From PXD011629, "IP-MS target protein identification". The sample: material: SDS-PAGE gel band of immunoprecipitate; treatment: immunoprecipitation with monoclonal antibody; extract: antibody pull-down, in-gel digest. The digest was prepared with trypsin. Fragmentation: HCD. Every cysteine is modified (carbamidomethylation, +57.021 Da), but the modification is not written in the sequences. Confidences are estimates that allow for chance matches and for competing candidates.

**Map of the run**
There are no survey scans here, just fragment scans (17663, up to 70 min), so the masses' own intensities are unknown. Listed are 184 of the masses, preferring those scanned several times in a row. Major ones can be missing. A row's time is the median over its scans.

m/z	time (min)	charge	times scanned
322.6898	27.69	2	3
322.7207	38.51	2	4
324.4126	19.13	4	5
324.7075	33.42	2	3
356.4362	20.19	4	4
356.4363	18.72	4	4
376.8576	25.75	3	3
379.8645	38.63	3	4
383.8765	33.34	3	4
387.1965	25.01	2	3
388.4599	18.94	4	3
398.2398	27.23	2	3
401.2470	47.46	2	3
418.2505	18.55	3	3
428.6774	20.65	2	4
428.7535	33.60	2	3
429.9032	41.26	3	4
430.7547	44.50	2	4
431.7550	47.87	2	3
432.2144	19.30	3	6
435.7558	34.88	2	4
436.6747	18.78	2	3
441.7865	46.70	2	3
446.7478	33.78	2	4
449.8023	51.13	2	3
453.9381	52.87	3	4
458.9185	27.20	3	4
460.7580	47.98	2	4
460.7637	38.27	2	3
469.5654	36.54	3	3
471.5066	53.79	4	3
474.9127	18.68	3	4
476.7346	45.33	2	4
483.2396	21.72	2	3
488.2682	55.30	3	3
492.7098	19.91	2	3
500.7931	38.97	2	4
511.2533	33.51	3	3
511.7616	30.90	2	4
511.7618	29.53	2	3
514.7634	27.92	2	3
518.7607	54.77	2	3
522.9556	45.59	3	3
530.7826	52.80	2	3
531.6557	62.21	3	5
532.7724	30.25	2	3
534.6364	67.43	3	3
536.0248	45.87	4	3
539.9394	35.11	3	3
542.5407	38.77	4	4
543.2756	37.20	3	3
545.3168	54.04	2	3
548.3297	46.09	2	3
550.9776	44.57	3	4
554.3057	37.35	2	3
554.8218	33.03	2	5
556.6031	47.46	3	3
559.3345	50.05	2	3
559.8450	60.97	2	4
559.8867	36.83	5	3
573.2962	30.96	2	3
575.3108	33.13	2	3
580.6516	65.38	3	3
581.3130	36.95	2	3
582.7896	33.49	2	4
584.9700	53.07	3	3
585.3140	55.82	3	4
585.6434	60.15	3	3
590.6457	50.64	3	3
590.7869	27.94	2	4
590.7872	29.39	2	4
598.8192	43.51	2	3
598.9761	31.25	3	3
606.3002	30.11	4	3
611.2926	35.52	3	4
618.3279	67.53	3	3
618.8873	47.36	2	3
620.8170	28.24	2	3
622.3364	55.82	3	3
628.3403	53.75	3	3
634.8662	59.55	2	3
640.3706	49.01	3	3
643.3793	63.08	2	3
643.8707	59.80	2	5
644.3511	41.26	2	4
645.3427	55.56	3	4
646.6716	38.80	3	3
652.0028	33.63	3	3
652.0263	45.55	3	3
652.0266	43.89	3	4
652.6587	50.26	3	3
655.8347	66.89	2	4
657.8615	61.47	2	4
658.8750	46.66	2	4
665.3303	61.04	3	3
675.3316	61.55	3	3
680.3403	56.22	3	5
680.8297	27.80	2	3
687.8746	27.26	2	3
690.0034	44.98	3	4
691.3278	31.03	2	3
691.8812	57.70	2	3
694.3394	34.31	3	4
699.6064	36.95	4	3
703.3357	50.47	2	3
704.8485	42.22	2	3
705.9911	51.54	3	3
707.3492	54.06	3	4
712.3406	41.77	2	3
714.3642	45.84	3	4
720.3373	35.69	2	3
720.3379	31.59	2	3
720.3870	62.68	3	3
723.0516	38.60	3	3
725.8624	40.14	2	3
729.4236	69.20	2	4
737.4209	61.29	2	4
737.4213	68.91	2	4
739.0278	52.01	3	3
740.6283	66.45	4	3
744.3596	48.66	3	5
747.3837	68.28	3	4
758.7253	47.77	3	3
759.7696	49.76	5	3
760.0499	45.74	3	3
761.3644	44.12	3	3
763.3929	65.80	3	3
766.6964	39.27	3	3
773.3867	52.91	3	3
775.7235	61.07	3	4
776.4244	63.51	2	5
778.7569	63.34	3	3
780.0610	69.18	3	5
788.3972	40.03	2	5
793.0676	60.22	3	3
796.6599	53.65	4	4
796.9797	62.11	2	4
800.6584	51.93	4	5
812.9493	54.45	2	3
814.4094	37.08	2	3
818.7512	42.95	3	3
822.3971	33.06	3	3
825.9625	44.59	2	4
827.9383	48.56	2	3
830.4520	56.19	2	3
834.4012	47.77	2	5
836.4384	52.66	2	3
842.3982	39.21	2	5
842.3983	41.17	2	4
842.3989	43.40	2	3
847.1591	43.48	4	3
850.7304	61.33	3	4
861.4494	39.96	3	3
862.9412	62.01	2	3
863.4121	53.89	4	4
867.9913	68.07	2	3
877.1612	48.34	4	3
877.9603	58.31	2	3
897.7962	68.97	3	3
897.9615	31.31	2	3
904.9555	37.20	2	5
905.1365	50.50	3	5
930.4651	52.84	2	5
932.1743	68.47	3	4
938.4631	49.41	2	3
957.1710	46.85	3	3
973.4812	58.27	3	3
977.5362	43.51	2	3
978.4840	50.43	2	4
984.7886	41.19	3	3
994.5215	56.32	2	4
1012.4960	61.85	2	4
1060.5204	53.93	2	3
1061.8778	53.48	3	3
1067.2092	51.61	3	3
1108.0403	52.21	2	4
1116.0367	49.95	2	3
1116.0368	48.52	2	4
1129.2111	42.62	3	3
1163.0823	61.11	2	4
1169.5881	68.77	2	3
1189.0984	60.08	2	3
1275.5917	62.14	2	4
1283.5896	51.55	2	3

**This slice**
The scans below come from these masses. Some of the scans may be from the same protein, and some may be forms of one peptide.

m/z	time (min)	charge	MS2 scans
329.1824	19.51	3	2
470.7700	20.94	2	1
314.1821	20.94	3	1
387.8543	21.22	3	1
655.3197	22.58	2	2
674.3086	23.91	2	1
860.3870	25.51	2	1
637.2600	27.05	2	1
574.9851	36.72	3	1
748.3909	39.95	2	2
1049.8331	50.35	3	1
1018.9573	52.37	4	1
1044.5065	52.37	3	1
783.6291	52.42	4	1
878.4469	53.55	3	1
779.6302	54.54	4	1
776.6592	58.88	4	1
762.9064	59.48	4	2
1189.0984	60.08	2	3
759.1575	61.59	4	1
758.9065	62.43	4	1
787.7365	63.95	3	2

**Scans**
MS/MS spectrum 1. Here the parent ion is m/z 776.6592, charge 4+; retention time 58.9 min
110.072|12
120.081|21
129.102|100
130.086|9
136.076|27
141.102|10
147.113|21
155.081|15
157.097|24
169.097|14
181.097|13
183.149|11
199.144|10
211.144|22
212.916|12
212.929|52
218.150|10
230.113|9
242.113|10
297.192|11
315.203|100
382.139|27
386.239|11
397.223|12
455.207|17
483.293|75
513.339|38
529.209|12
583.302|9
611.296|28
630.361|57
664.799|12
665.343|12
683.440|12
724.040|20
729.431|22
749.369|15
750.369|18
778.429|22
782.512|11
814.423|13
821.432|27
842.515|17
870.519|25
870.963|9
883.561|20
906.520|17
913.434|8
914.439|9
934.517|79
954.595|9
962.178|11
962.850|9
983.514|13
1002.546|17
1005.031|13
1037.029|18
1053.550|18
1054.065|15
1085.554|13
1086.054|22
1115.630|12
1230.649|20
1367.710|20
What each peak is: 147.113 (y1); 218.150 (y2); 315.203 (y3); 386.239 (y4); 483.293 (y5); 630.361 (y6); 729.431 (y7); 842.515 (y8); 1002.546 (y9); 1115.630 (y10); 1230.649 (y11); 1367.710 (y12); 814.423 (y14++); 870.963 (y15++); 1037.029 (y19++); 1085.554 (y20++); 724.040 (y20+++); 157.097 (b2); 611.296 (b6); 821.432 (b8); 934.517 (b9); 130.086 (y1-NH3); 297.192 (y3-H2O); 1005.031 (y19-CH4SO++); 1053.550 (y20-CH4SO++); 870.519 (b9-CH4SO); 129.102 (a2); 583.302 (a6); 906.520 (a9); 141.102 (int(PA-CO)); 155.081 (int(PG)); 169.097 (int(PA)); 183.149 (int(PL-CO)); 211.144 (int(PL)); 242.113 (int(PGS)); 455.207 (int(AM[Oxidation]VH)); 110.072 (immonium H); 120.081 (immonium F); 1086.054 (y20++ isotope)
Top candidate: GVAM[Oxidation]VHPLLPGSSTIM[Oxidation]IHDLCLVFPAPAK 99%
Protein: Nuclear pore membrane glycoprotein 210 (NUP210, Q8TEM1, Homo sapiens)

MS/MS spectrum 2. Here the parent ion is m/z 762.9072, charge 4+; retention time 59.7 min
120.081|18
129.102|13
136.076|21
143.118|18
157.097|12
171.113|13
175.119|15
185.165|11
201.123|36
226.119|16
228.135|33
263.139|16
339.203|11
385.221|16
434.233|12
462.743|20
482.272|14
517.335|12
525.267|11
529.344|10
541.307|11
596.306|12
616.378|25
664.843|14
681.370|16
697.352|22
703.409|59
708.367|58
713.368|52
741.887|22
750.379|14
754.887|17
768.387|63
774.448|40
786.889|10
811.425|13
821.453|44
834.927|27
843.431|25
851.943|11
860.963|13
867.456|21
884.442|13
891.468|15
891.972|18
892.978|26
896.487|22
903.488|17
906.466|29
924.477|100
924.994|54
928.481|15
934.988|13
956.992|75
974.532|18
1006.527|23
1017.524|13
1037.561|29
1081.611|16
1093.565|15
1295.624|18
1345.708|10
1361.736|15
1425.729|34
What each peak is: 517.335 (y5); 664.843 (y11++); 1425.729 (y12); 713.368 (y12++); 786.889 (y13++); 843.431 (y14++); 928.481 (y16++); 956.992 (y17++); 1006.527 (y18++); 1361.736 (y25++); 681.370 (y25++++); 697.352 (b6); 768.387 (b7); 867.456 (b8); 924.477 (b9); 1037.561 (b10); 129.102 (y1-H2O); 754.887 (y13-CH4SO++); 811.425 (y14-CH4SO++); 884.442 (y15-NH3++); 924.994 (y17-CH4SO++); 974.532 (y18-CH4SO++); 750.379 (b7-H2O); 906.466 (b9-H2O); 171.113 (a2); 896.487 (a9); 157.097 (int(VG)); 226.119 (int(PQ)); 228.135 (int(AVG)); 339.203 (int(PQI)); 596.306 (int(PQIEQ)); 136.076 (immonium Y)
Top candidate: TPQIEQAVGIVGAVIM[Oxidation]PHNM[Oxidation]YLHSALVK 99%
Protein: Natural resistance-associated macrophage protein 2 (SLC11A2, P49281, Homo sapiens)

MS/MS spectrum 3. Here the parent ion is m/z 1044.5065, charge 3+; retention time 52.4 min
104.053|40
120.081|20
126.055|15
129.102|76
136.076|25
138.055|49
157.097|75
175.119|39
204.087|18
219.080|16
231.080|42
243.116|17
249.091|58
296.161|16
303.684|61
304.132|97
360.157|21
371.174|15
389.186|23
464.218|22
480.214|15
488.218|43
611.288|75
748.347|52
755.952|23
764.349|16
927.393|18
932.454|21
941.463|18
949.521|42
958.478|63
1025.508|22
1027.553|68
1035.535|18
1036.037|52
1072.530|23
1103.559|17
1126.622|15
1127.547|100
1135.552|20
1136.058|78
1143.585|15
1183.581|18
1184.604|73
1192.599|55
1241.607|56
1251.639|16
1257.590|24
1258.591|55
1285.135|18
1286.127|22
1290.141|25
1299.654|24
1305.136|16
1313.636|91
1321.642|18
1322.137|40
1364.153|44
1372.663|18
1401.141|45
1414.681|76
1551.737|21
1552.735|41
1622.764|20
What each peak is: 464.218 (y4); 611.288 (y5); 748.347 (y6); 958.478 (y8); 1072.530 (y9); 1299.654 (y11); 1414.681 (y12); 1551.737 (y13); 1622.764 (y14); 932.454 (y16++); 1025.508 (y18++); 1127.547 (y20++); 1241.607 (y22++); 1285.135 (y23++); 1313.636 (y24++); 1364.153 (y25++); 157.097 (b2); 304.132 (b3); 1136.058 (b22++); 1192.599 (b23++); 389.186 (y3-H2O); 941.463 (y8-NH3); 1305.136 (y24-NH3++); 488.218 (b5-H2O); 1183.581 (b23-H2O++); 129.102 (a2); 231.080 (int(M[Oxidation]T-H2O)); 249.091 (int(M[Oxidation]T)); 104.053 (immonium M); 120.081 (immonium F)
Top candidate: GVM[Oxidation]TTGSDIGFSVIQAHDVQNPLHFGEMK 99%
Protein: Nuclear pore membrane glycoprotein 210 (NUP210, Q8TEM1, Homo sapiens)

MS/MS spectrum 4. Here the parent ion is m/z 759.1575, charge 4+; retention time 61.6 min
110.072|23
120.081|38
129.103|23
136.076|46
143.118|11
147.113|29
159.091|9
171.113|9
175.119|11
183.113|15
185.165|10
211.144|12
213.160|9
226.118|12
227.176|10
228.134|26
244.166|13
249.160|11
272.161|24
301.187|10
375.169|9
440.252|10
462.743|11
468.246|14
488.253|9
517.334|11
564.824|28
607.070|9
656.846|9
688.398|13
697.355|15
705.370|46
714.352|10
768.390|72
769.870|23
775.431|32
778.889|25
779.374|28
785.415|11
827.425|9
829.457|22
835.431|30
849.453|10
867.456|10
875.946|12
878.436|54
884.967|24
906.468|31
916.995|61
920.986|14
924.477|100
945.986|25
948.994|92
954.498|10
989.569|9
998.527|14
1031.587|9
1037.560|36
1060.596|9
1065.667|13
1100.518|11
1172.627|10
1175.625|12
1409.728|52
What each peak is: 147.113 (y1); 517.334 (y5); 1175.625 (y10); 656.846 (y11++); 1409.728 (y12); 705.370 (y12++); 778.889 (y13++); 835.431 (y14++); 884.967 (y15++); 948.994 (y17++); 998.527 (y18++); 440.252 (b4); 697.355 (b6); 768.390 (b7); 867.456 (b8); 924.477 (b9); 1037.560 (b10); 129.103 (y1-H2O); 916.995 (y17-CH4SO++); 849.453 (b8-H2O); 906.468 (b9-H2O); 920.986 (b18-NH3++); 171.113 (a2); 185.165 (int(IV-CO)); 213.160 (int(IV)); 226.118 (int(PQ)); 228.134 (int(AVG)); 272.161 (int(SAL)); 468.246 (int(PQIE)); 110.072 (immonium H); 136.076 (immonium Y)
Top candidate: TPQIEQAVGIVGAVIM[Oxidation]PHNMYLHSALVK at M+1 99%
Protein: Natural resistance-associated macrophage protein 2 (SLC11A2, P49281, Homo sapiens)

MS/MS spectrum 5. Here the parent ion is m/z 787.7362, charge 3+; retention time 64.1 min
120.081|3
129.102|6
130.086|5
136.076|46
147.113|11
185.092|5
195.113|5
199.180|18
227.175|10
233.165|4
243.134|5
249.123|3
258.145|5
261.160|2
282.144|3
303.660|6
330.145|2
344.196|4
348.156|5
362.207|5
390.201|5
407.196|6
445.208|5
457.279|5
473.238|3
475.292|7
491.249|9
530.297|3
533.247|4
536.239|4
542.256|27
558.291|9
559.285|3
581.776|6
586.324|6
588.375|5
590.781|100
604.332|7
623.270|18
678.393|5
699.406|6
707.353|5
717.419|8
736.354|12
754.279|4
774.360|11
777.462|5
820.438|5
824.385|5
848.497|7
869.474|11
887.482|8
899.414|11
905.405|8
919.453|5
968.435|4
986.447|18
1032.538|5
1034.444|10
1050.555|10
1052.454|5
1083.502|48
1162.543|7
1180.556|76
What each peak is: 147.113 (y1); 407.196 (y3); 536.239 (y4); 623.270 (y5); 736.354 (y6); 899.414 (y7); 986.447 (y8); 1083.502 (y9); 542.256 (y9++); 1180.556 (y10); 590.781 (y10++); 227.175 (b2); 475.292 (b4); 588.375 (b5); 717.419 (b6); 129.102 (y1-H2O); 130.086 (y1-NH3); 258.145 (y2-H2O); 968.435 (y8-H2O); 533.247 (y9-H2O++); 1162.543 (y10-H2O); 581.776 (y10-H2O++); 457.279 (b4-H2O); 699.406 (b6-H2O); 887.482 (b8-H2O); 1050.555 (b9-H2O); 199.180 (a2); 185.092 (int(PS)); 195.113 (int(PP)); 233.165 (int(FL-CO)); 243.134 (int(LE)); 249.123 (int(TF)); 261.160 (int(FL)); 282.144 (int(PPS)); 330.145 (int(PSY-H2O)); 344.196 (int(LTF-H2O)); 348.156 (int(PSY)); 362.207 (int(LTF)); 390.201 (int(FLE)); 445.208 (int(PPSY)); 491.249 (int(TFLE)); 558.291 (int(PPSYI)); 120.081 (immonium F); 136.076 (immonium Y)
Top candidate: ILTFLESTYIPPSYISEMEK 99%
Protein: Nuclear pore membrane glycoprotein 210 (NUP210, Q8TEM1, Homo sapiens)

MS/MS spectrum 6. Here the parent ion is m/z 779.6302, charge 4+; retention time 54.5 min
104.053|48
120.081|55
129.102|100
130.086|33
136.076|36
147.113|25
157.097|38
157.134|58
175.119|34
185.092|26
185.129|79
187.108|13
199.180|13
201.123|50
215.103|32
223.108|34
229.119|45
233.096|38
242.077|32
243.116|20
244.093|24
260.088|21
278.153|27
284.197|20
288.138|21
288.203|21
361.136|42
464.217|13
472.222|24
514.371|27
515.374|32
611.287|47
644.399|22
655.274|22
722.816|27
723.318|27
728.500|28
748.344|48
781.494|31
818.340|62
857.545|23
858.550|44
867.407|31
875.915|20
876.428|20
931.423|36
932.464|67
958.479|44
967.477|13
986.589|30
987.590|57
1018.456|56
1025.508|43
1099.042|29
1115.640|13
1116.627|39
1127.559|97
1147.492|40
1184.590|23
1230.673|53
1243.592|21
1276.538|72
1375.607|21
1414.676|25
Compared with scan 3, this peptide measures about 16.01 Da lighter. Recurring here: that scan's y4, y5, y6, y8, y12, y16++, y18++ and y20++. Shifted by that mass, divided by the ion's charge: scan 3's b23++ to 1184.590.
What each peak is: 147.113 (y1); 278.153 (y2); 464.217 (y4); 611.287 (y5); 748.344 (y6); 958.479 (y8); 1414.676 (y12); 472.222 (y12+++); 875.915 (y15++); 932.464 (y16++); 1025.508 (y18++); 1099.042 (y19++); 1127.559 (y20++); 157.097 (b2); 288.138 (b3); 1184.590 (b23++); 130.086 (y1-NH3); 867.407 (y15-NH3++); 129.102 (a2); 242.077 (int(GSD-H2O)); 260.088 (int(GSD)); 361.136 (int(TGSD)); 104.053 (immonium M); 120.081 (immonium F)
Top candidate: GVMTTGSDIGFSVIQAHDVQNPLHFGEMK 99%
Protein: Nuclear pore membrane glycoprotein 210 (NUP210, Q8TEM1, Homo sapiens)

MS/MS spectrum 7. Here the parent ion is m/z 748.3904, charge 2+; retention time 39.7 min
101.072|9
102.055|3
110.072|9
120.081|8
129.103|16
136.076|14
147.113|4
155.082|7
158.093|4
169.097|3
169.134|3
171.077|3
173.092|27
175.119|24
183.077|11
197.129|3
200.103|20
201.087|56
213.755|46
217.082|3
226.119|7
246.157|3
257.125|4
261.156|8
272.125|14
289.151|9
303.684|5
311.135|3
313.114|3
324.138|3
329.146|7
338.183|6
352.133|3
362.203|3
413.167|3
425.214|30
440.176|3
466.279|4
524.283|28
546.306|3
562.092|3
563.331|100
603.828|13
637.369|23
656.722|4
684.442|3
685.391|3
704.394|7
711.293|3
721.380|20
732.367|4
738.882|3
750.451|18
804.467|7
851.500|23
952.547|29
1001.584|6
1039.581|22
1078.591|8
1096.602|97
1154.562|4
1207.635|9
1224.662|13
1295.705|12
What each peak is: 175.119 (y1); 338.183 (y2); 425.214 (y3); 524.283 (y4); 637.369 (y5); 750.451 (y6); 851.500 (y7); 952.547 (y8); 1039.581 (y9); 1096.602 (y10); 1224.662 (y11); 1295.705 (y12); 201.087 (b2); 272.125 (b3); 158.093 (y1-NH3); 1078.591 (y10-H2O); 1207.635 (y11-NH3); 603.828 (y11-H2O++); 183.077 (b2-H2O); 440.176 (b5-NH3); 173.092 (a2); 200.103 (int(AQ)); 257.125 (int(AQG)); 311.135 (int(EAQ-H2O)); 329.146 (int(EAQ)); 101.072 (immonium Q); 102.055 (immonium E); 136.076 (immonium Y)
Top candidate: AEAQGSTTLLVSYR 99%
Protein: Nuclear pore membrane glycoprotein 210 (NUP210, Q8TEM1, Homo sapiens)

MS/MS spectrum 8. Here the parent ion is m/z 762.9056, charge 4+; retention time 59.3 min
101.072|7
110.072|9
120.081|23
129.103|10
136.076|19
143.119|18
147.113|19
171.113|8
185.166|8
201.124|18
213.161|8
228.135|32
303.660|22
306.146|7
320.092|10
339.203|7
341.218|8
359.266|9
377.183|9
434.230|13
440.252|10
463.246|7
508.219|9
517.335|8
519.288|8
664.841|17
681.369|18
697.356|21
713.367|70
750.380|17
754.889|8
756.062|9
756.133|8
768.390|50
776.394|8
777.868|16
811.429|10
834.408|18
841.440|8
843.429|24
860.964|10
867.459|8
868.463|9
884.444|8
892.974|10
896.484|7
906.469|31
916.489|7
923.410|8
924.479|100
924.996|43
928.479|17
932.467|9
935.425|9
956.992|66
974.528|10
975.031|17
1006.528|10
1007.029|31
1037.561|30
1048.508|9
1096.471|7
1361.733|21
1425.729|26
The same precursor as scan 2 and at about the same time. Shared peaks include that scan's y12, y12++, y14++, y16++, y17++, y18++, y25++ and y25++++.
What each peak is: 147.113 (y1); 359.266 (y3); 517.335 (y5); 664.841 (y11++); 1425.729 (y12); 713.367 (y12++); 843.429 (y14++); 892.974 (y15++); 928.479 (y16++); 956.992 (y17++); 1006.528 (y18++); 1361.733 (y25++); 681.369 (y25++++); 440.252 (b4); 697.356 (b6); 768.390 (b7); 867.459 (b8); 924.479 (b9); 1037.561 (b10); 129.103 (y1-H2O); 811.429 (y14-CH4SO++); 860.964 (y15-CH4SO++); 884.444 (y15-NH3++); 924.996 (y17-CH4SO++); 974.528 (y18-CH4SO++); 750.380 (b7-H2O); 906.469 (b9-H2O); 171.113 (a2); 896.484 (a9); 185.166 (int(IV-CO)); 213.161 (int(IV)); 228.135 (int(AVG)); 339.203 (int(PQI)); 341.218 (int(AVGI)); 101.072 (immonium Q); 110.072 (immonium H); 136.076 (immonium Y); 868.463 (b8 isotope); 975.031 (y18-CH4SO++ isotope)
Top candidate: TPQIEQAVGIVGAVIM[Oxidation]PHNM[Oxidation]YLHSALVK 98%
Protein: Natural resistance-associated macrophage protein 2 (SLC11A2, P49281, Homo sapiens)

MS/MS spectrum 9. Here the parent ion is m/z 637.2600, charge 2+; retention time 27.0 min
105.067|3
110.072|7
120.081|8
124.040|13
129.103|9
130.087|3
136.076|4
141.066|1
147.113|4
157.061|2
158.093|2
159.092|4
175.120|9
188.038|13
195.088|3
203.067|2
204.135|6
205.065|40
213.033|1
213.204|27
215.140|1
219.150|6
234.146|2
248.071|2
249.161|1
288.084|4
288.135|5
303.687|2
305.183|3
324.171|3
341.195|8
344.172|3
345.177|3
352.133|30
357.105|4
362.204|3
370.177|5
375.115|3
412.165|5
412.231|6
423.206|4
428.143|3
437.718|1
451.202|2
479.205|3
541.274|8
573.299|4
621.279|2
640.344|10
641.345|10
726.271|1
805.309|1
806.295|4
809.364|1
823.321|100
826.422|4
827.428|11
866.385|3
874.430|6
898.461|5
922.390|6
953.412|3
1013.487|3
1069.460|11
What each peak is: 175.120 (y1); 479.205 (y4); 726.271 (y6); 823.321 (y7); 412.165 (y7++); 922.390 (y8); 1069.460 (y9); 205.065 (b2); 352.133 (b3); 451.202 (b4); 158.093 (y1-NH3); 805.309 (y7-H2O); 806.295 (y7-NH3); 141.066 (b2-CH4SO); 288.135 (b3-CH4SO); 423.206 (a4); 248.071 (int(SC)); 120.081 (immonium F)
Top candidate: GM[Oxidation]FVPSCSGCR 99%
Protein: Natural resistance-associated macrophage protein 2 (SLC11A2, P49281, Homo sapiens)

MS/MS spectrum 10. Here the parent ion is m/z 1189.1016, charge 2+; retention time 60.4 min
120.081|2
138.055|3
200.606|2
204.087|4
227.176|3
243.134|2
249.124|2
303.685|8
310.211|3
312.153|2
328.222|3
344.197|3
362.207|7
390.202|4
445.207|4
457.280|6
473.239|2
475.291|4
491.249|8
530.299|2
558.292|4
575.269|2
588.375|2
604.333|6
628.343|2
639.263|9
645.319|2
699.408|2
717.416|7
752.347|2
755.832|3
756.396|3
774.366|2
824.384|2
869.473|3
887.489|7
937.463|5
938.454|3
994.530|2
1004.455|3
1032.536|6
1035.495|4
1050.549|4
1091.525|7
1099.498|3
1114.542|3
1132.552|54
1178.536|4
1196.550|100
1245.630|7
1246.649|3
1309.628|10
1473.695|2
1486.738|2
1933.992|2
Against scan 5, this peptide measures about 16.00 Da heavier. The peaks in common include scan 5's b2, b4, b5 and b6. Moved by the same mass: that scan's y5 to 639.263, y6 to 752.347, y9 to 1099.498, y10 to 1196.550.
What each peak is: 639.263 (y5); 752.347 (y6); 1099.498 (y9); 1196.550 (y10); 1309.628 (y11); 1132.552 (y19++); 227.176 (b2); 328.222 (b3); 475.291 (b4); 588.375 (b5); 717.416 (b6); 575.269 (y5-CH4SO); 1035.495 (y9-CH4SO); 1178.536 (y10-H2O); 1245.630 (y11-CH4SO); 310.211 (b3-H2O); 457.280 (b4-H2O); 699.408 (b6-H2O); 887.489 (b8-H2O); 1050.549 (b9-H2O); 243.134 (int(LE)); 249.124 (int(TF)); 344.197 (int(LTF-H2O)); 362.207 (int(LTF)); 390.202 (int(FLE)); 445.207 (int(PPSY)); 491.249 (int(TFLE)); 558.292 (int(PPSYI)); 645.319 (int(PPSYIS)); 120.081 (immonium F)
Top candidate: ILTFLESTYIPPSYISEM[Oxidation]EK 99%
Protein: Nuclear pore membrane glycoprotein 210 (NUP210, Q8TEM1, Homo sapiens)

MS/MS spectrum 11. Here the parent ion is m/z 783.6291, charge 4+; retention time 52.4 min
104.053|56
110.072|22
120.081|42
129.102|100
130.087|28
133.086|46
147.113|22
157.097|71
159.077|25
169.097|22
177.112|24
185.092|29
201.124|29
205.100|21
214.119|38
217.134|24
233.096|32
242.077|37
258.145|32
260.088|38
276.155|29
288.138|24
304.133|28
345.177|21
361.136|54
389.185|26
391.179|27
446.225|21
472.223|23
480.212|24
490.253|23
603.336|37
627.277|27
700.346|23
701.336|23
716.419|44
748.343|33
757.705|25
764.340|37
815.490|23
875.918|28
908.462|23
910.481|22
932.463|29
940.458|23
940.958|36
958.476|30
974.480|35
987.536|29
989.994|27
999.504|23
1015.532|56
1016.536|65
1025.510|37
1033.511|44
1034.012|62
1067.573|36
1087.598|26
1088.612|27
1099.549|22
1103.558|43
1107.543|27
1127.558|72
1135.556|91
Relative to scan 6, the neutral mass is about 16.00 Da heavier. Recurring here: scan 6's b2, b3 and y1. Moved by the same mass, divided by the ion's charge: scan 6's y4 to 480.212, y5 to 627.277, y6 to 764.340, y8 to 974.480, y16++ to 940.458.
What each peak is: 147.113 (y1); 480.212 (y4); 627.277 (y5); 764.340 (y6); 974.480 (y8); 940.458 (y16++); 989.994 (y17++); 1033.511 (y18++); 1135.556 (y20++); 157.097 (b2); 288.138 (b3); 389.185 (b4); 130.087 (y1-NH3); 700.346 (y6-CH4SO); 910.481 (y8-CH4SO); 908.462 (y16-CH4SO++); 1103.558 (y20-CH4SO++); 472.223 (b5-H2O); 129.102 (a2); 242.077 (int(GSD-H2O)); 260.088 (int(GSD)); 361.136 (int(TGSD)); 104.053 (immonium M); 110.072 (immonium H); 120.081 (immonium F); 940.958 (y16++ isotope); 1034.012 (y18++ isotope)
Top candidate: GVMTTGSDIGFSVIQAHDVQNPLHFGEM[Oxidation]K 98%
Protein: Nuclear pore membrane glycoprotein 210 (NUP210, Q8TEM1, Homo sapiens)

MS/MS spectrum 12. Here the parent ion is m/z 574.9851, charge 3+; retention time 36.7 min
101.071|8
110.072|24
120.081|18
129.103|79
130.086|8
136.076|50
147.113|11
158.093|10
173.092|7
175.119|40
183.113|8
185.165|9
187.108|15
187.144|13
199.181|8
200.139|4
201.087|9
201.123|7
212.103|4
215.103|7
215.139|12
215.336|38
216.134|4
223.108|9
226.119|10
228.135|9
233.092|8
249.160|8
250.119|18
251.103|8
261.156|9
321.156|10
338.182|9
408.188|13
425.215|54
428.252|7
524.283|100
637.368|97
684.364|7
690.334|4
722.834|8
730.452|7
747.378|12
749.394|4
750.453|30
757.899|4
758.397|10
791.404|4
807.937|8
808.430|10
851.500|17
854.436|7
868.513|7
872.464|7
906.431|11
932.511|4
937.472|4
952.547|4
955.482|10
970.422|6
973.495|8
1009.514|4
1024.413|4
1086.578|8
Relative to scan 7, the neutral mass is about 227.17 Da heavier. Shared peaks include that scan's y1, y2, y3, y4, y5, y6, y7 and y8. Shifted by that mass: that scan's b2 to 428.252 (b4 here).
What each peak is: 175.119 (y1); 338.182 (y2); 425.215 (y3); 524.283 (y4); 637.368 (y5); 750.453 (y6); 851.500 (y7); 952.547 (y8); 428.252 (b4); 684.364 (b7); 973.495 (b10); 1086.578 (b11); 158.093 (y1-NH3); 321.156 (y2-NH3); 408.188 (y3-NH3); 854.436 (b9-H2O); 955.482 (b10-H2O); 173.092 (int(AE-CO)); 187.108 (int(VS)); 187.144 (int(TL-CO)); 200.139 (int(KA)); 201.087 (int(AE)); 215.139 (int(TL)); 223.108 (int(SY-CO)); 233.092 (int(SY-H2O)); 251.103 (int(SY)); 101.071 (immonium Q); 136.076 (immonium Y)
Top candidate: VKAEAQGSTTLLVSYR 98%
Protein: Nuclear pore membrane glycoprotein 210 (NUP210, Q8TEM1, Homo sapiens)

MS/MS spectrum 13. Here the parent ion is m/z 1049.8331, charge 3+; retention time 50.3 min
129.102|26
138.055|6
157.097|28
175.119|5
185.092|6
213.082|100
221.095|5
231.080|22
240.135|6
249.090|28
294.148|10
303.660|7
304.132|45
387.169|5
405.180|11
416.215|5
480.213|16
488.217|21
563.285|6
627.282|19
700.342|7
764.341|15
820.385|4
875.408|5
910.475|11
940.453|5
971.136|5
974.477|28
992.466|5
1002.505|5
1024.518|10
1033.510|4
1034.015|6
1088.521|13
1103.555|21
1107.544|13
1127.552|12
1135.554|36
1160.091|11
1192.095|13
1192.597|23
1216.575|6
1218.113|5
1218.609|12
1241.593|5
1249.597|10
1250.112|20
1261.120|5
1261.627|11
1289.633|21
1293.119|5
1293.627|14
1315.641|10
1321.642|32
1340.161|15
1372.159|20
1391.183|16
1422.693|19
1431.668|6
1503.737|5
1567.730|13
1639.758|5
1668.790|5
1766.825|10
Compared with scan 3, this peptide measures about 15.98 Da heavier. Shared peaks include scan 3's b2 and b3. Shifted by that mass: scan 3's y5 to 627.282, y6 to 764.341, y8 to 974.477, y9 to 1088.521, y11 to 1315.641.
What each peak is: 294.148 (y2); 480.213 (y4); 627.282 (y5); 764.341 (y6); 974.477 (y8); 1088.521 (y9); 1216.575 (y10); 1315.641 (y11); 1567.730 (y13); 1766.825 (y15); 940.453 (y16++); 1033.510 (y18++); 1135.554 (y20++); 1192.095 (y21++); 1249.597 (y22++); 1293.119 (y23++); 1321.642 (y24++); 1372.159 (y25++); 1422.693 (y26++); 157.097 (b2); 304.132 (b3); 405.180 (b4); 1261.120 (b24++); 416.215 (y4-CH4SO); 563.285 (y5-CH4SO); 700.342 (y6-CH4SO); 910.475 (y8-CH4SO); 1024.518 (y9-CH4SO); 1503.737 (y13-CH4SO); 875.408 (y15-NH3++); 1103.555 (y20-CH4SO++); 1160.091 (y21-CH4SO++); 1289.633 (y24-CH4SO++); 1340.161 (y25-CH4SO++); 240.135 (b3-CH4SO); 387.169 (b4-H2O); 488.217 (b5-H2O); 129.102 (a2); 221.095 (int(M[Oxidation]T-CO)); 231.080 (int(M[Oxidation]T-H2O)); 249.090 (int(M[Oxidation]T)); 1034.015 (y18++ isotope); 1192.597 (y21++ isotope); 1261.627 (b24++ isotope)
Top candidate: GVM[Oxidation]TTGSDIGFSVIQAHDVQNPLHFGEM[Oxidation]K 99%
Protein: Nuclear pore membrane glycoprotein 210 (NUP210, Q8TEM1, Homo sapiens)

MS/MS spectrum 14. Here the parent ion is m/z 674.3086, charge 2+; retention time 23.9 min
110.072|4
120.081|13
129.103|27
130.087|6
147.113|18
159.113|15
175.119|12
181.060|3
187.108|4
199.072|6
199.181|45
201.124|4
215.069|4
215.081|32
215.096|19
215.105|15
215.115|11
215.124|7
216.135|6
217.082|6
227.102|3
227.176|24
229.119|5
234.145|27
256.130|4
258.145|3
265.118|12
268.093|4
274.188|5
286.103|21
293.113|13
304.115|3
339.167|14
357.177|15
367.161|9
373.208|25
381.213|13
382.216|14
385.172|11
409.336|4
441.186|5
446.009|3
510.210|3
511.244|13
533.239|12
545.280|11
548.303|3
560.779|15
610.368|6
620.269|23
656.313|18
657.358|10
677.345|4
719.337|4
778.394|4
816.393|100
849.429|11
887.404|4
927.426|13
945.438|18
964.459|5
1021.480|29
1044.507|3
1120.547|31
What each peak is: 147.113 (y1); 373.208 (y3); 533.239 (y4); 620.269 (y5); 719.337 (y6); 816.393 (y7); 945.438 (y8); 1044.507 (y9); 217.082 (b2); 304.115 (b3); 129.103 (y1-H2O); 130.087 (y1-NH3); 258.145 (y2-H2O); 927.426 (y8-H2O); 199.072 (b2-H2O); 286.103 (b3-H2O); 385.172 (b4-H2O)
Top candidate: ESSVEPVSCPEK 99%
Protein: T-cell surface antigen CD2 (CD2, P06729, Homo sapiens)

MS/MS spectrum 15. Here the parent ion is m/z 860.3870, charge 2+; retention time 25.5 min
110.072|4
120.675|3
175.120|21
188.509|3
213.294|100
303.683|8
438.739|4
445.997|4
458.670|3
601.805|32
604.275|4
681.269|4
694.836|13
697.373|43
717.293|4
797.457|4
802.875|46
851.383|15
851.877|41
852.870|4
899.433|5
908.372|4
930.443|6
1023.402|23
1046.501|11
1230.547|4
What each peak is: 175.120 (y1); 697.373 (y6); 899.433 (y8); 1046.501 (y9); 601.805 (y10++); 694.836 (y12++); 802.875 (y14++); 908.372 (b8); 1023.402 (b9); 681.269 (b12++); 851.383 (precursor-H2O++); 851.877 (precursor-NH3++); 110.072 (immonium H)
Top candidate: DSEADRFSDSHNALR 99%
Protein: Nuclear pore membrane glycoprotein 210 (NUP210, Q8TEM1, Homo sapiens)

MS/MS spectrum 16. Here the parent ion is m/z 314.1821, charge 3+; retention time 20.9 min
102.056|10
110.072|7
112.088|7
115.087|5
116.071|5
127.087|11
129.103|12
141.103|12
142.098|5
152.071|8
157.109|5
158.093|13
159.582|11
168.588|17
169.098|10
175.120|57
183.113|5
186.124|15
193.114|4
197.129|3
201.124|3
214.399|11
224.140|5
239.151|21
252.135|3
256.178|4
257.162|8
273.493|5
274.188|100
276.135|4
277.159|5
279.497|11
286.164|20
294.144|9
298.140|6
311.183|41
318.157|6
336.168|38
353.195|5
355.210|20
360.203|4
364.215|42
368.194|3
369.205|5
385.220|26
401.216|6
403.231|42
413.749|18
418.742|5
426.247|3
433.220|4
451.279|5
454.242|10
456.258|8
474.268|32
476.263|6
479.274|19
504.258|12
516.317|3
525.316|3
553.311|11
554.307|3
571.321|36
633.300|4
What each peak is: 175.120 (y1); 274.188 (y2); 403.231 (y3); 474.268 (y4); 571.321 (y5); 286.164 (y5++); 364.215 (y6++); 413.749 (y7++); 157.109 (y1-H2O); 158.093 (y1-NH3); 256.178 (y2-H2O); 257.162 (y2-NH3); 385.220 (y3-H2O); 193.114 (y3-H2O++); 456.258 (y4-H2O); 553.311 (y5-H2O); 277.159 (y5-H2O++); 355.210 (y6-H2O++); 353.195 (b3-NH3); 186.124 (a2); 141.103 (int(PA-CO)); 169.098 (int(PA)); 298.140 (int(PAE)); 454.242 (int(RPAE)); 102.056 (immonium E); 112.088 (immonium R-NH3)
Top candidate: NVRPAEVR 99%
Protein: Nuclear pore membrane glycoprotein 210 (NUP210, Q8TEM1, Homo sapiens)

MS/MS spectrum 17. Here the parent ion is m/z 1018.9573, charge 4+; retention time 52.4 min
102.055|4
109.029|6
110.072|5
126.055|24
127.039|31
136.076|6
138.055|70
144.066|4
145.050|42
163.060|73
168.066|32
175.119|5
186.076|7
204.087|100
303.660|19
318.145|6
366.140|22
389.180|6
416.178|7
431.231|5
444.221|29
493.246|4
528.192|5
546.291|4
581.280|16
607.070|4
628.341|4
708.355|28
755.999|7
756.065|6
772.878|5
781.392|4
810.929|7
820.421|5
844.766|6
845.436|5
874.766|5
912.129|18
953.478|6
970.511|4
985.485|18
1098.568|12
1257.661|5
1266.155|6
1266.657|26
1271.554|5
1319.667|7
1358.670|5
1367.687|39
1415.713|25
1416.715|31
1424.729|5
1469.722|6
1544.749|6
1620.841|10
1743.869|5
What each peak is: 175.119 (y1); 444.221 (y4); 581.280 (y5); 781.392 (y7); 985.485 (y9); 493.246 (y9++); 1098.568 (y10); 1415.713 (y13); 708.355 (y13++); 1544.749 (y14); 772.878 (y14++); 953.478 (y17++); 1416.715 (b13-NH3); 138.055 (HexNAc fragment); 144.066 (HexNAc fragment); 168.066 (HexNAc-2H2O); 186.076 (HexNAc-H2O); 204.087 (HexNAc); 366.140 (HexHexNAc); 528.192 (Hex2HexNAc); 912.129 (Y1+++); 1266.155 (Y0++); 1367.687 (Y1++); 318.145 (int(PGY)); 431.231 (int(PGYL)); 102.055 (immonium E); 110.072 (immonium H); 136.076 (immonium Y); 1266.657 (Y0++ isotope)
Top candidate: LPN[Glycan:HexNAc2Hex7]STIYVVEPGYLGFTVHPGDR at M+1 90%
Protein: Nuclear pore membrane glycoprotein 210 (NUP210, Q8TEM1, Homo sapiens)

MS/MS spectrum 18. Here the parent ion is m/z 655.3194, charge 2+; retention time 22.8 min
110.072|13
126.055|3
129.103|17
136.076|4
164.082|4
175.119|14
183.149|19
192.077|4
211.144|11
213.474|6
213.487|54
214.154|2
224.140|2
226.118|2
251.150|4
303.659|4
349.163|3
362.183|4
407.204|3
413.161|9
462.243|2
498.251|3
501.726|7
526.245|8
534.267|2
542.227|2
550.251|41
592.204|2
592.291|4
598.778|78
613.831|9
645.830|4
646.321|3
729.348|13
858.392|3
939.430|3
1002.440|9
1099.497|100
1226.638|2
What each peak is: 175.119 (y1); 592.291 (y5); 729.348 (y6); 858.392 (y7); 1002.440 (y9); 501.726 (y9++); 1099.497 (y10); 550.251 (y10++); 598.778 (y11++); 211.144 (b2); 183.149 (a2); 646.321 (precursor-H2O++); 110.072 (immonium H)
Top candidate: LPPGSEHCSGIR 99%
Protein: Nuclear pore membrane glycoprotein 210 (NUP210, Q8TEM1, Homo sapiens)

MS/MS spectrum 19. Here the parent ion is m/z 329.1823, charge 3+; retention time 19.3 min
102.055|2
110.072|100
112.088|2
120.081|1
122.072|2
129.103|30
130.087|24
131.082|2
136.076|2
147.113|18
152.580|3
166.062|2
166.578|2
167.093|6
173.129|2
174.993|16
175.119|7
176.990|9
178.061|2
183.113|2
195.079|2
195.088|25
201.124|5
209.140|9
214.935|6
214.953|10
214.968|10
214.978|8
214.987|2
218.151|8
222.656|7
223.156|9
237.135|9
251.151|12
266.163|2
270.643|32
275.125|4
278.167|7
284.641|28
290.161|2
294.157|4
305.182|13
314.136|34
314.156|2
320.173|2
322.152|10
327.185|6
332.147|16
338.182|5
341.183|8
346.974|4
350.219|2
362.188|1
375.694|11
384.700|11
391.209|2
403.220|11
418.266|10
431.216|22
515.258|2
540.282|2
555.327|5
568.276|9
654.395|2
What each peak is: 147.113 (y1); 218.151 (y2); 305.182 (y3); 418.266 (y4); 555.327 (y5); 278.167 (y5++); 654.395 (y6); 195.088 (b2); 332.147 (b3); 166.578 (b3++); 431.216 (b4); 568.276 (b5); 284.641 (b5++); 341.183 (b6++); 384.700 (b7++); 129.103 (y1-H2O); 130.087 (y1-NH3); 201.124 (y2-NH3); 314.136 (b3-H2O); 375.694 (b7-H2O++); 167.093 (a2); 403.220 (a4); 540.282 (a5); 209.140 (int(HV-CO)); 223.156 (int(HL-CO)); 237.135 (int(HV)); 251.151 (int(HL)); 294.157 (int(GHV)); 320.173 (int(HLS-H2O)); 338.182 (int(HLS)); 350.219 (int(VHL)); 110.072 (immonium H)
Top candidate: HGHVHLSAK 99%
Protein: Nuclear pore membrane glycoprotein 210 (NUP210, Q8TEM1, Homo sapiens)

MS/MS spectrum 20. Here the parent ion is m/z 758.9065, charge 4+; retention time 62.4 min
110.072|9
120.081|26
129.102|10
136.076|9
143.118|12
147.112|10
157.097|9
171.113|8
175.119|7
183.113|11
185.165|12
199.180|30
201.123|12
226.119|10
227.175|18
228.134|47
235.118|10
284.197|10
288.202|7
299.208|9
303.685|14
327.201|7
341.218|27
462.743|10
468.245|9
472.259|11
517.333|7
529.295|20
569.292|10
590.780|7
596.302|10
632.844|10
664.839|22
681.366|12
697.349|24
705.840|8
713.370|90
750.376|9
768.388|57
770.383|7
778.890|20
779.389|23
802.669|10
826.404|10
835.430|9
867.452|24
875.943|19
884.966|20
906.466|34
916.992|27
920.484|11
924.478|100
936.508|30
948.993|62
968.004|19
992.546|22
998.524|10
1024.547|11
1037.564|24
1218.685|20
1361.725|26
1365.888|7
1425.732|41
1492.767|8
Relative to scan 8, this peptide measures about 16.00 Da lighter. The peaks in common include scan 8's b8, b9, b10, y1, y5, y11++, y12 and y12++. Shifted by that mass, divided by the ion's charge: that scan's y14++ to 835.430, y15++ to 884.966, y16++ to 920.484, y17++ to 948.993, y18++ to 998.524.
What each peak is: 147.112 (y1); 517.333 (y5); 664.839 (y11++); 1425.732 (y12); 713.370 (y12++); 778.890 (y13++); 835.430 (y14++); 884.966 (y15++); 920.484 (y16++); 948.993 (y17++); 998.524 (y18++); 569.292 (b5); 697.349 (b6); 768.388 (b7); 867.452 (b8); 924.478 (b9); 1037.564 (b10); 129.102 (y1-H2O); 632.844 (y11-CH4SO++); 1361.725 (y12-CH4SO); 681.366 (y12-CH4SO++); 1492.767 (y13-CH4SO); 770.383 (y13-NH3++); 916.992 (y17-CH4SO++); 750.376 (b7-H2O); 906.466 (b9-H2O); 171.113 (a2); 157.097 (int(VG)); 226.119 (int(PQ)); 228.134 (int(AVG)); 235.118 (int(PH)); 284.197 (int(AVI)); 327.201 (int(GIVG)); 341.218 (int(AVGI)); 468.245 (int(PQIE)); 596.302 (int(PQIEQ)); 110.072 (immonium H); 136.076 (immonium Y); 779.389 (y13++ isotope)
Top candidate: TPQIEQAVGIVGAVIMPHNM[Oxidation]YLHSALVK 98%
Protein: Natural resistance-associated macrophage protein 2 (SLC11A2, P49281, Homo sapiens)

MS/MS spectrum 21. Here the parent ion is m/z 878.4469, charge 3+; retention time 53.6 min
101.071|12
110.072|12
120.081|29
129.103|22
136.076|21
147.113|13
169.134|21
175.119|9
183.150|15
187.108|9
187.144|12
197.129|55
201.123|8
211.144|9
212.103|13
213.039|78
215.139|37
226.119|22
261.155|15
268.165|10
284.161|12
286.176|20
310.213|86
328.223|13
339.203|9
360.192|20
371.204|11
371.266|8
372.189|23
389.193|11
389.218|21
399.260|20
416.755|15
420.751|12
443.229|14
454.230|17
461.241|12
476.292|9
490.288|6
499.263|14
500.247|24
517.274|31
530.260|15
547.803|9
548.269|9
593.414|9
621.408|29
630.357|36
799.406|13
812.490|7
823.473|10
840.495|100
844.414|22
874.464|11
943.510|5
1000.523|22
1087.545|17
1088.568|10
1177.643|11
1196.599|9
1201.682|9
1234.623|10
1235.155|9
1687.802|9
What each peak is: 147.113 (y1); 261.155 (y2); 389.218 (y3); 517.274 (y4); 630.357 (y5); 840.495 (y7); 420.751 (y7++); 1000.523 (y8); 1687.802 (y14); 844.414 (y14++); 215.139 (b2); 328.223 (b3); 399.260 (b4); 129.103 (y1-H2O); 371.204 (y3-H2O); 372.189 (y3-NH3); 499.263 (y4-H2O); 500.247 (y4-NH3); 823.473 (y7-NH3); 197.129 (b2-H2O); 310.213 (b3-H2O); 187.144 (a2); 371.266 (a4); 183.150 (int(PL-CO)); 211.144 (int(PL)); 226.119 (int(PQ)); 268.165 (int(APV)); 286.176 (int(TLA)); 339.203 (int(PQL)); 360.192 (int(PVY)); 454.230 (int(PQLD)); 461.241 (int(PVYT)); 548.269 (int(PVYTS)); 101.071 (immonium Q); 136.076 (immonium Y)
Top candidate: LTLAPVYTSPQLDM[Oxidation]SCPLLQQNK 99%
Protein: Nuclear pore membrane glycoprotein 210 (NUP210, Q8TEM1, Homo sapiens)

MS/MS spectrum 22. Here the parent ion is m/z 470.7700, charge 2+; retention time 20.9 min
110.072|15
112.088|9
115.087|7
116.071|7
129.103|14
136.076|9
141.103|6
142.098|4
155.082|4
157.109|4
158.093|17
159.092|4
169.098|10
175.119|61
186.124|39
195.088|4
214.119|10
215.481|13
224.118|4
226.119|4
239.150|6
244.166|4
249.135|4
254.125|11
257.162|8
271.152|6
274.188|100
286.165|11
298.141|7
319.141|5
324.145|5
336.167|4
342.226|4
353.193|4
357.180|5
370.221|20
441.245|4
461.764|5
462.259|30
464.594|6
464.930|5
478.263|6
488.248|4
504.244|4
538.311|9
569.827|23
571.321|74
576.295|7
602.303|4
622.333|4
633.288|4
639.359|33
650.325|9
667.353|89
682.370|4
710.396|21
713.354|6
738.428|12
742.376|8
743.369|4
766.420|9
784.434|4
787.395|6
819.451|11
Same neutral mass as scan 16, at another charge and at about the same time. Shared peaks include that scan's y1, y2, y5 and y5++.
What each peak is: 175.119 (y1); 274.188 (y2); 571.321 (y5); 286.165 (y5++); 214.119 (b2); 370.221 (b3); 538.311 (b5); 667.353 (b6); 766.420 (b7); 157.109 (y1-H2O); 158.093 (y1-NH3); 257.162 (y2-NH3); 710.396 (y6-NH3); 353.193 (b3-NH3); 650.325 (b6-NH3); 186.124 (a2); 342.226 (a3); 639.359 (a6); 738.428 (a7); 461.764 (precursor-H2O++); 462.259 (precursor-NH3++); 141.103 (int(PA-CO)); 169.098 (int(PA)); 298.141 (int(PAE)); 112.088 (immonium R-NH3)
Top candidate: NVRPAEVR 99%
Protein: Nuclear pore membrane glycoprotein 210 (NUP210, Q8TEM1, Homo sapiens)

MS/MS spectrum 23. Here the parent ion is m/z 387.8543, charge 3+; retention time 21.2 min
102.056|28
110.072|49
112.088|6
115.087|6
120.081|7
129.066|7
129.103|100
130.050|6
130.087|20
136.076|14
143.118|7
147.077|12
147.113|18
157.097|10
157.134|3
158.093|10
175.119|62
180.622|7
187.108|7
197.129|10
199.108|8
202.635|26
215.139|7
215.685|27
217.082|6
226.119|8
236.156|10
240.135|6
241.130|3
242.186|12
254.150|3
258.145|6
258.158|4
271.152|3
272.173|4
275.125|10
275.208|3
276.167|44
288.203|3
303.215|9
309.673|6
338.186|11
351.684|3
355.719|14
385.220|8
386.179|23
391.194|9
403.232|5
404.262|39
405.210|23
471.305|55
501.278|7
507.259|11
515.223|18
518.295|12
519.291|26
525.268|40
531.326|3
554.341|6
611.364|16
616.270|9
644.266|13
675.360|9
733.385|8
What each peak is: 175.119 (y1); 276.167 (y2); 405.210 (y3); 518.295 (y4); 271.152 (b2); 386.179 (b3); 515.223 (b4); 644.266 (b5); 158.093 (y1-NH3); 258.158 (y2-H2O); 616.270 (a5); 102.056 (immonium E); 112.088 (immonium R-NH3)
Top candidate: RNDEELETR 99%
Protein: T-cell surface antigen CD2 (CD2, P06729, Homo sapiens)

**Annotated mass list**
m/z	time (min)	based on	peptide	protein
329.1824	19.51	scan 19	HGHVHLSAK	NUP210
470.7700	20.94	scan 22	NVRPAEVR	NUP210
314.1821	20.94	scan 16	NVRPAEVR	NUP210
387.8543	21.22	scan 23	RNDEELETR	CD2
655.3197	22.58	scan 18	LPPGSEHCSGIR	NUP210
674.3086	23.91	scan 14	ESSVEPVSCPEK	CD2
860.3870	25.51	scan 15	DSEADRFSDSHNALR	NUP210
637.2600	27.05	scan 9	GM[Oxidation]FVPSCSGCR	SLC11A2
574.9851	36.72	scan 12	VKAEAQGSTTLLVSYR	NUP210
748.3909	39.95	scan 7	AEAQGSTTLLVSYR	NUP210
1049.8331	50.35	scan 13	GVM[Oxidation]TTGSDIGFSVIQAHDVQNPLHFGEM[Oxidation]K	NUP210
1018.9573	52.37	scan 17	LPN[Glycan:HexNAc2Hex7]STIYVVEPGYLGFTVHPGDR at M+1	NUP210
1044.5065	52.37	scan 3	GVM[Oxidation]TTGSDIGFSVIQAHDVQNPLHFGEMK	NUP210
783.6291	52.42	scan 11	GVMTTGSDIGFSVIQAHDVQNPLHFGEM[Oxidation]K	NUP210
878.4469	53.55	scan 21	LTLAPVYTSPQLDM[Oxidation]SCPLLQQNK	NUP210
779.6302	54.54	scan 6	GVMTTGSDIGFSVIQAHDVQNPLHFGEMK	NUP210
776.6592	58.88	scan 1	GVAM[Oxidation]VHPLLPGSSTIM[Oxidation]IHDLCLVFPAPAK	NUP210
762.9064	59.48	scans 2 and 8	TPQIEQAVGIVGAVIM[Oxidation]PHNM[Oxidation]YLHSALVK	SLC11A2
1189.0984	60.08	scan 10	ILTFLESTYIPPSYISEM[Oxidation]EK	NUP210
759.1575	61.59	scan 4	TPQIEQAVGIVGAVIM[Oxidation]PHNMYLHSALVK at M+1	SLC11A2
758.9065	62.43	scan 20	TPQIEQAVGIVGAVIMPHNM[Oxidation]YLHSALVK	SLC11A2
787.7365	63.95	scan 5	ILTFLESTYIPPSYISEMEK	NUP210

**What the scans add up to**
- Scans 1, 3, 5, 6, 7, 10, 11, 12, 13, 15, 16, 17, 18, 19, 21 and 22: 11 peptides of Nuclear pore membrane glycoprotein 210 (NUP210, Q8TEM1, Homo sapiens). These scans cover residues 164-198, 229-236, 335-357, 501-529, 598-634, 752-774 and 942-970 of its 1887 residues.
- Scans 2, 4, 8, 9 and 20: 2 peptides of Natural resistance-associated macrophage protein 2 (SLC11A2, P49281, Homo sapiens). These scans cover residues 239-277 of its 568 residues.
- Scans 14 and 23: 2 peptides of T-cell surface antigen CD2 (CD2, P06729, Homo sapiens). These scans cover residues 195-206 and 244-252 of its 351 residues.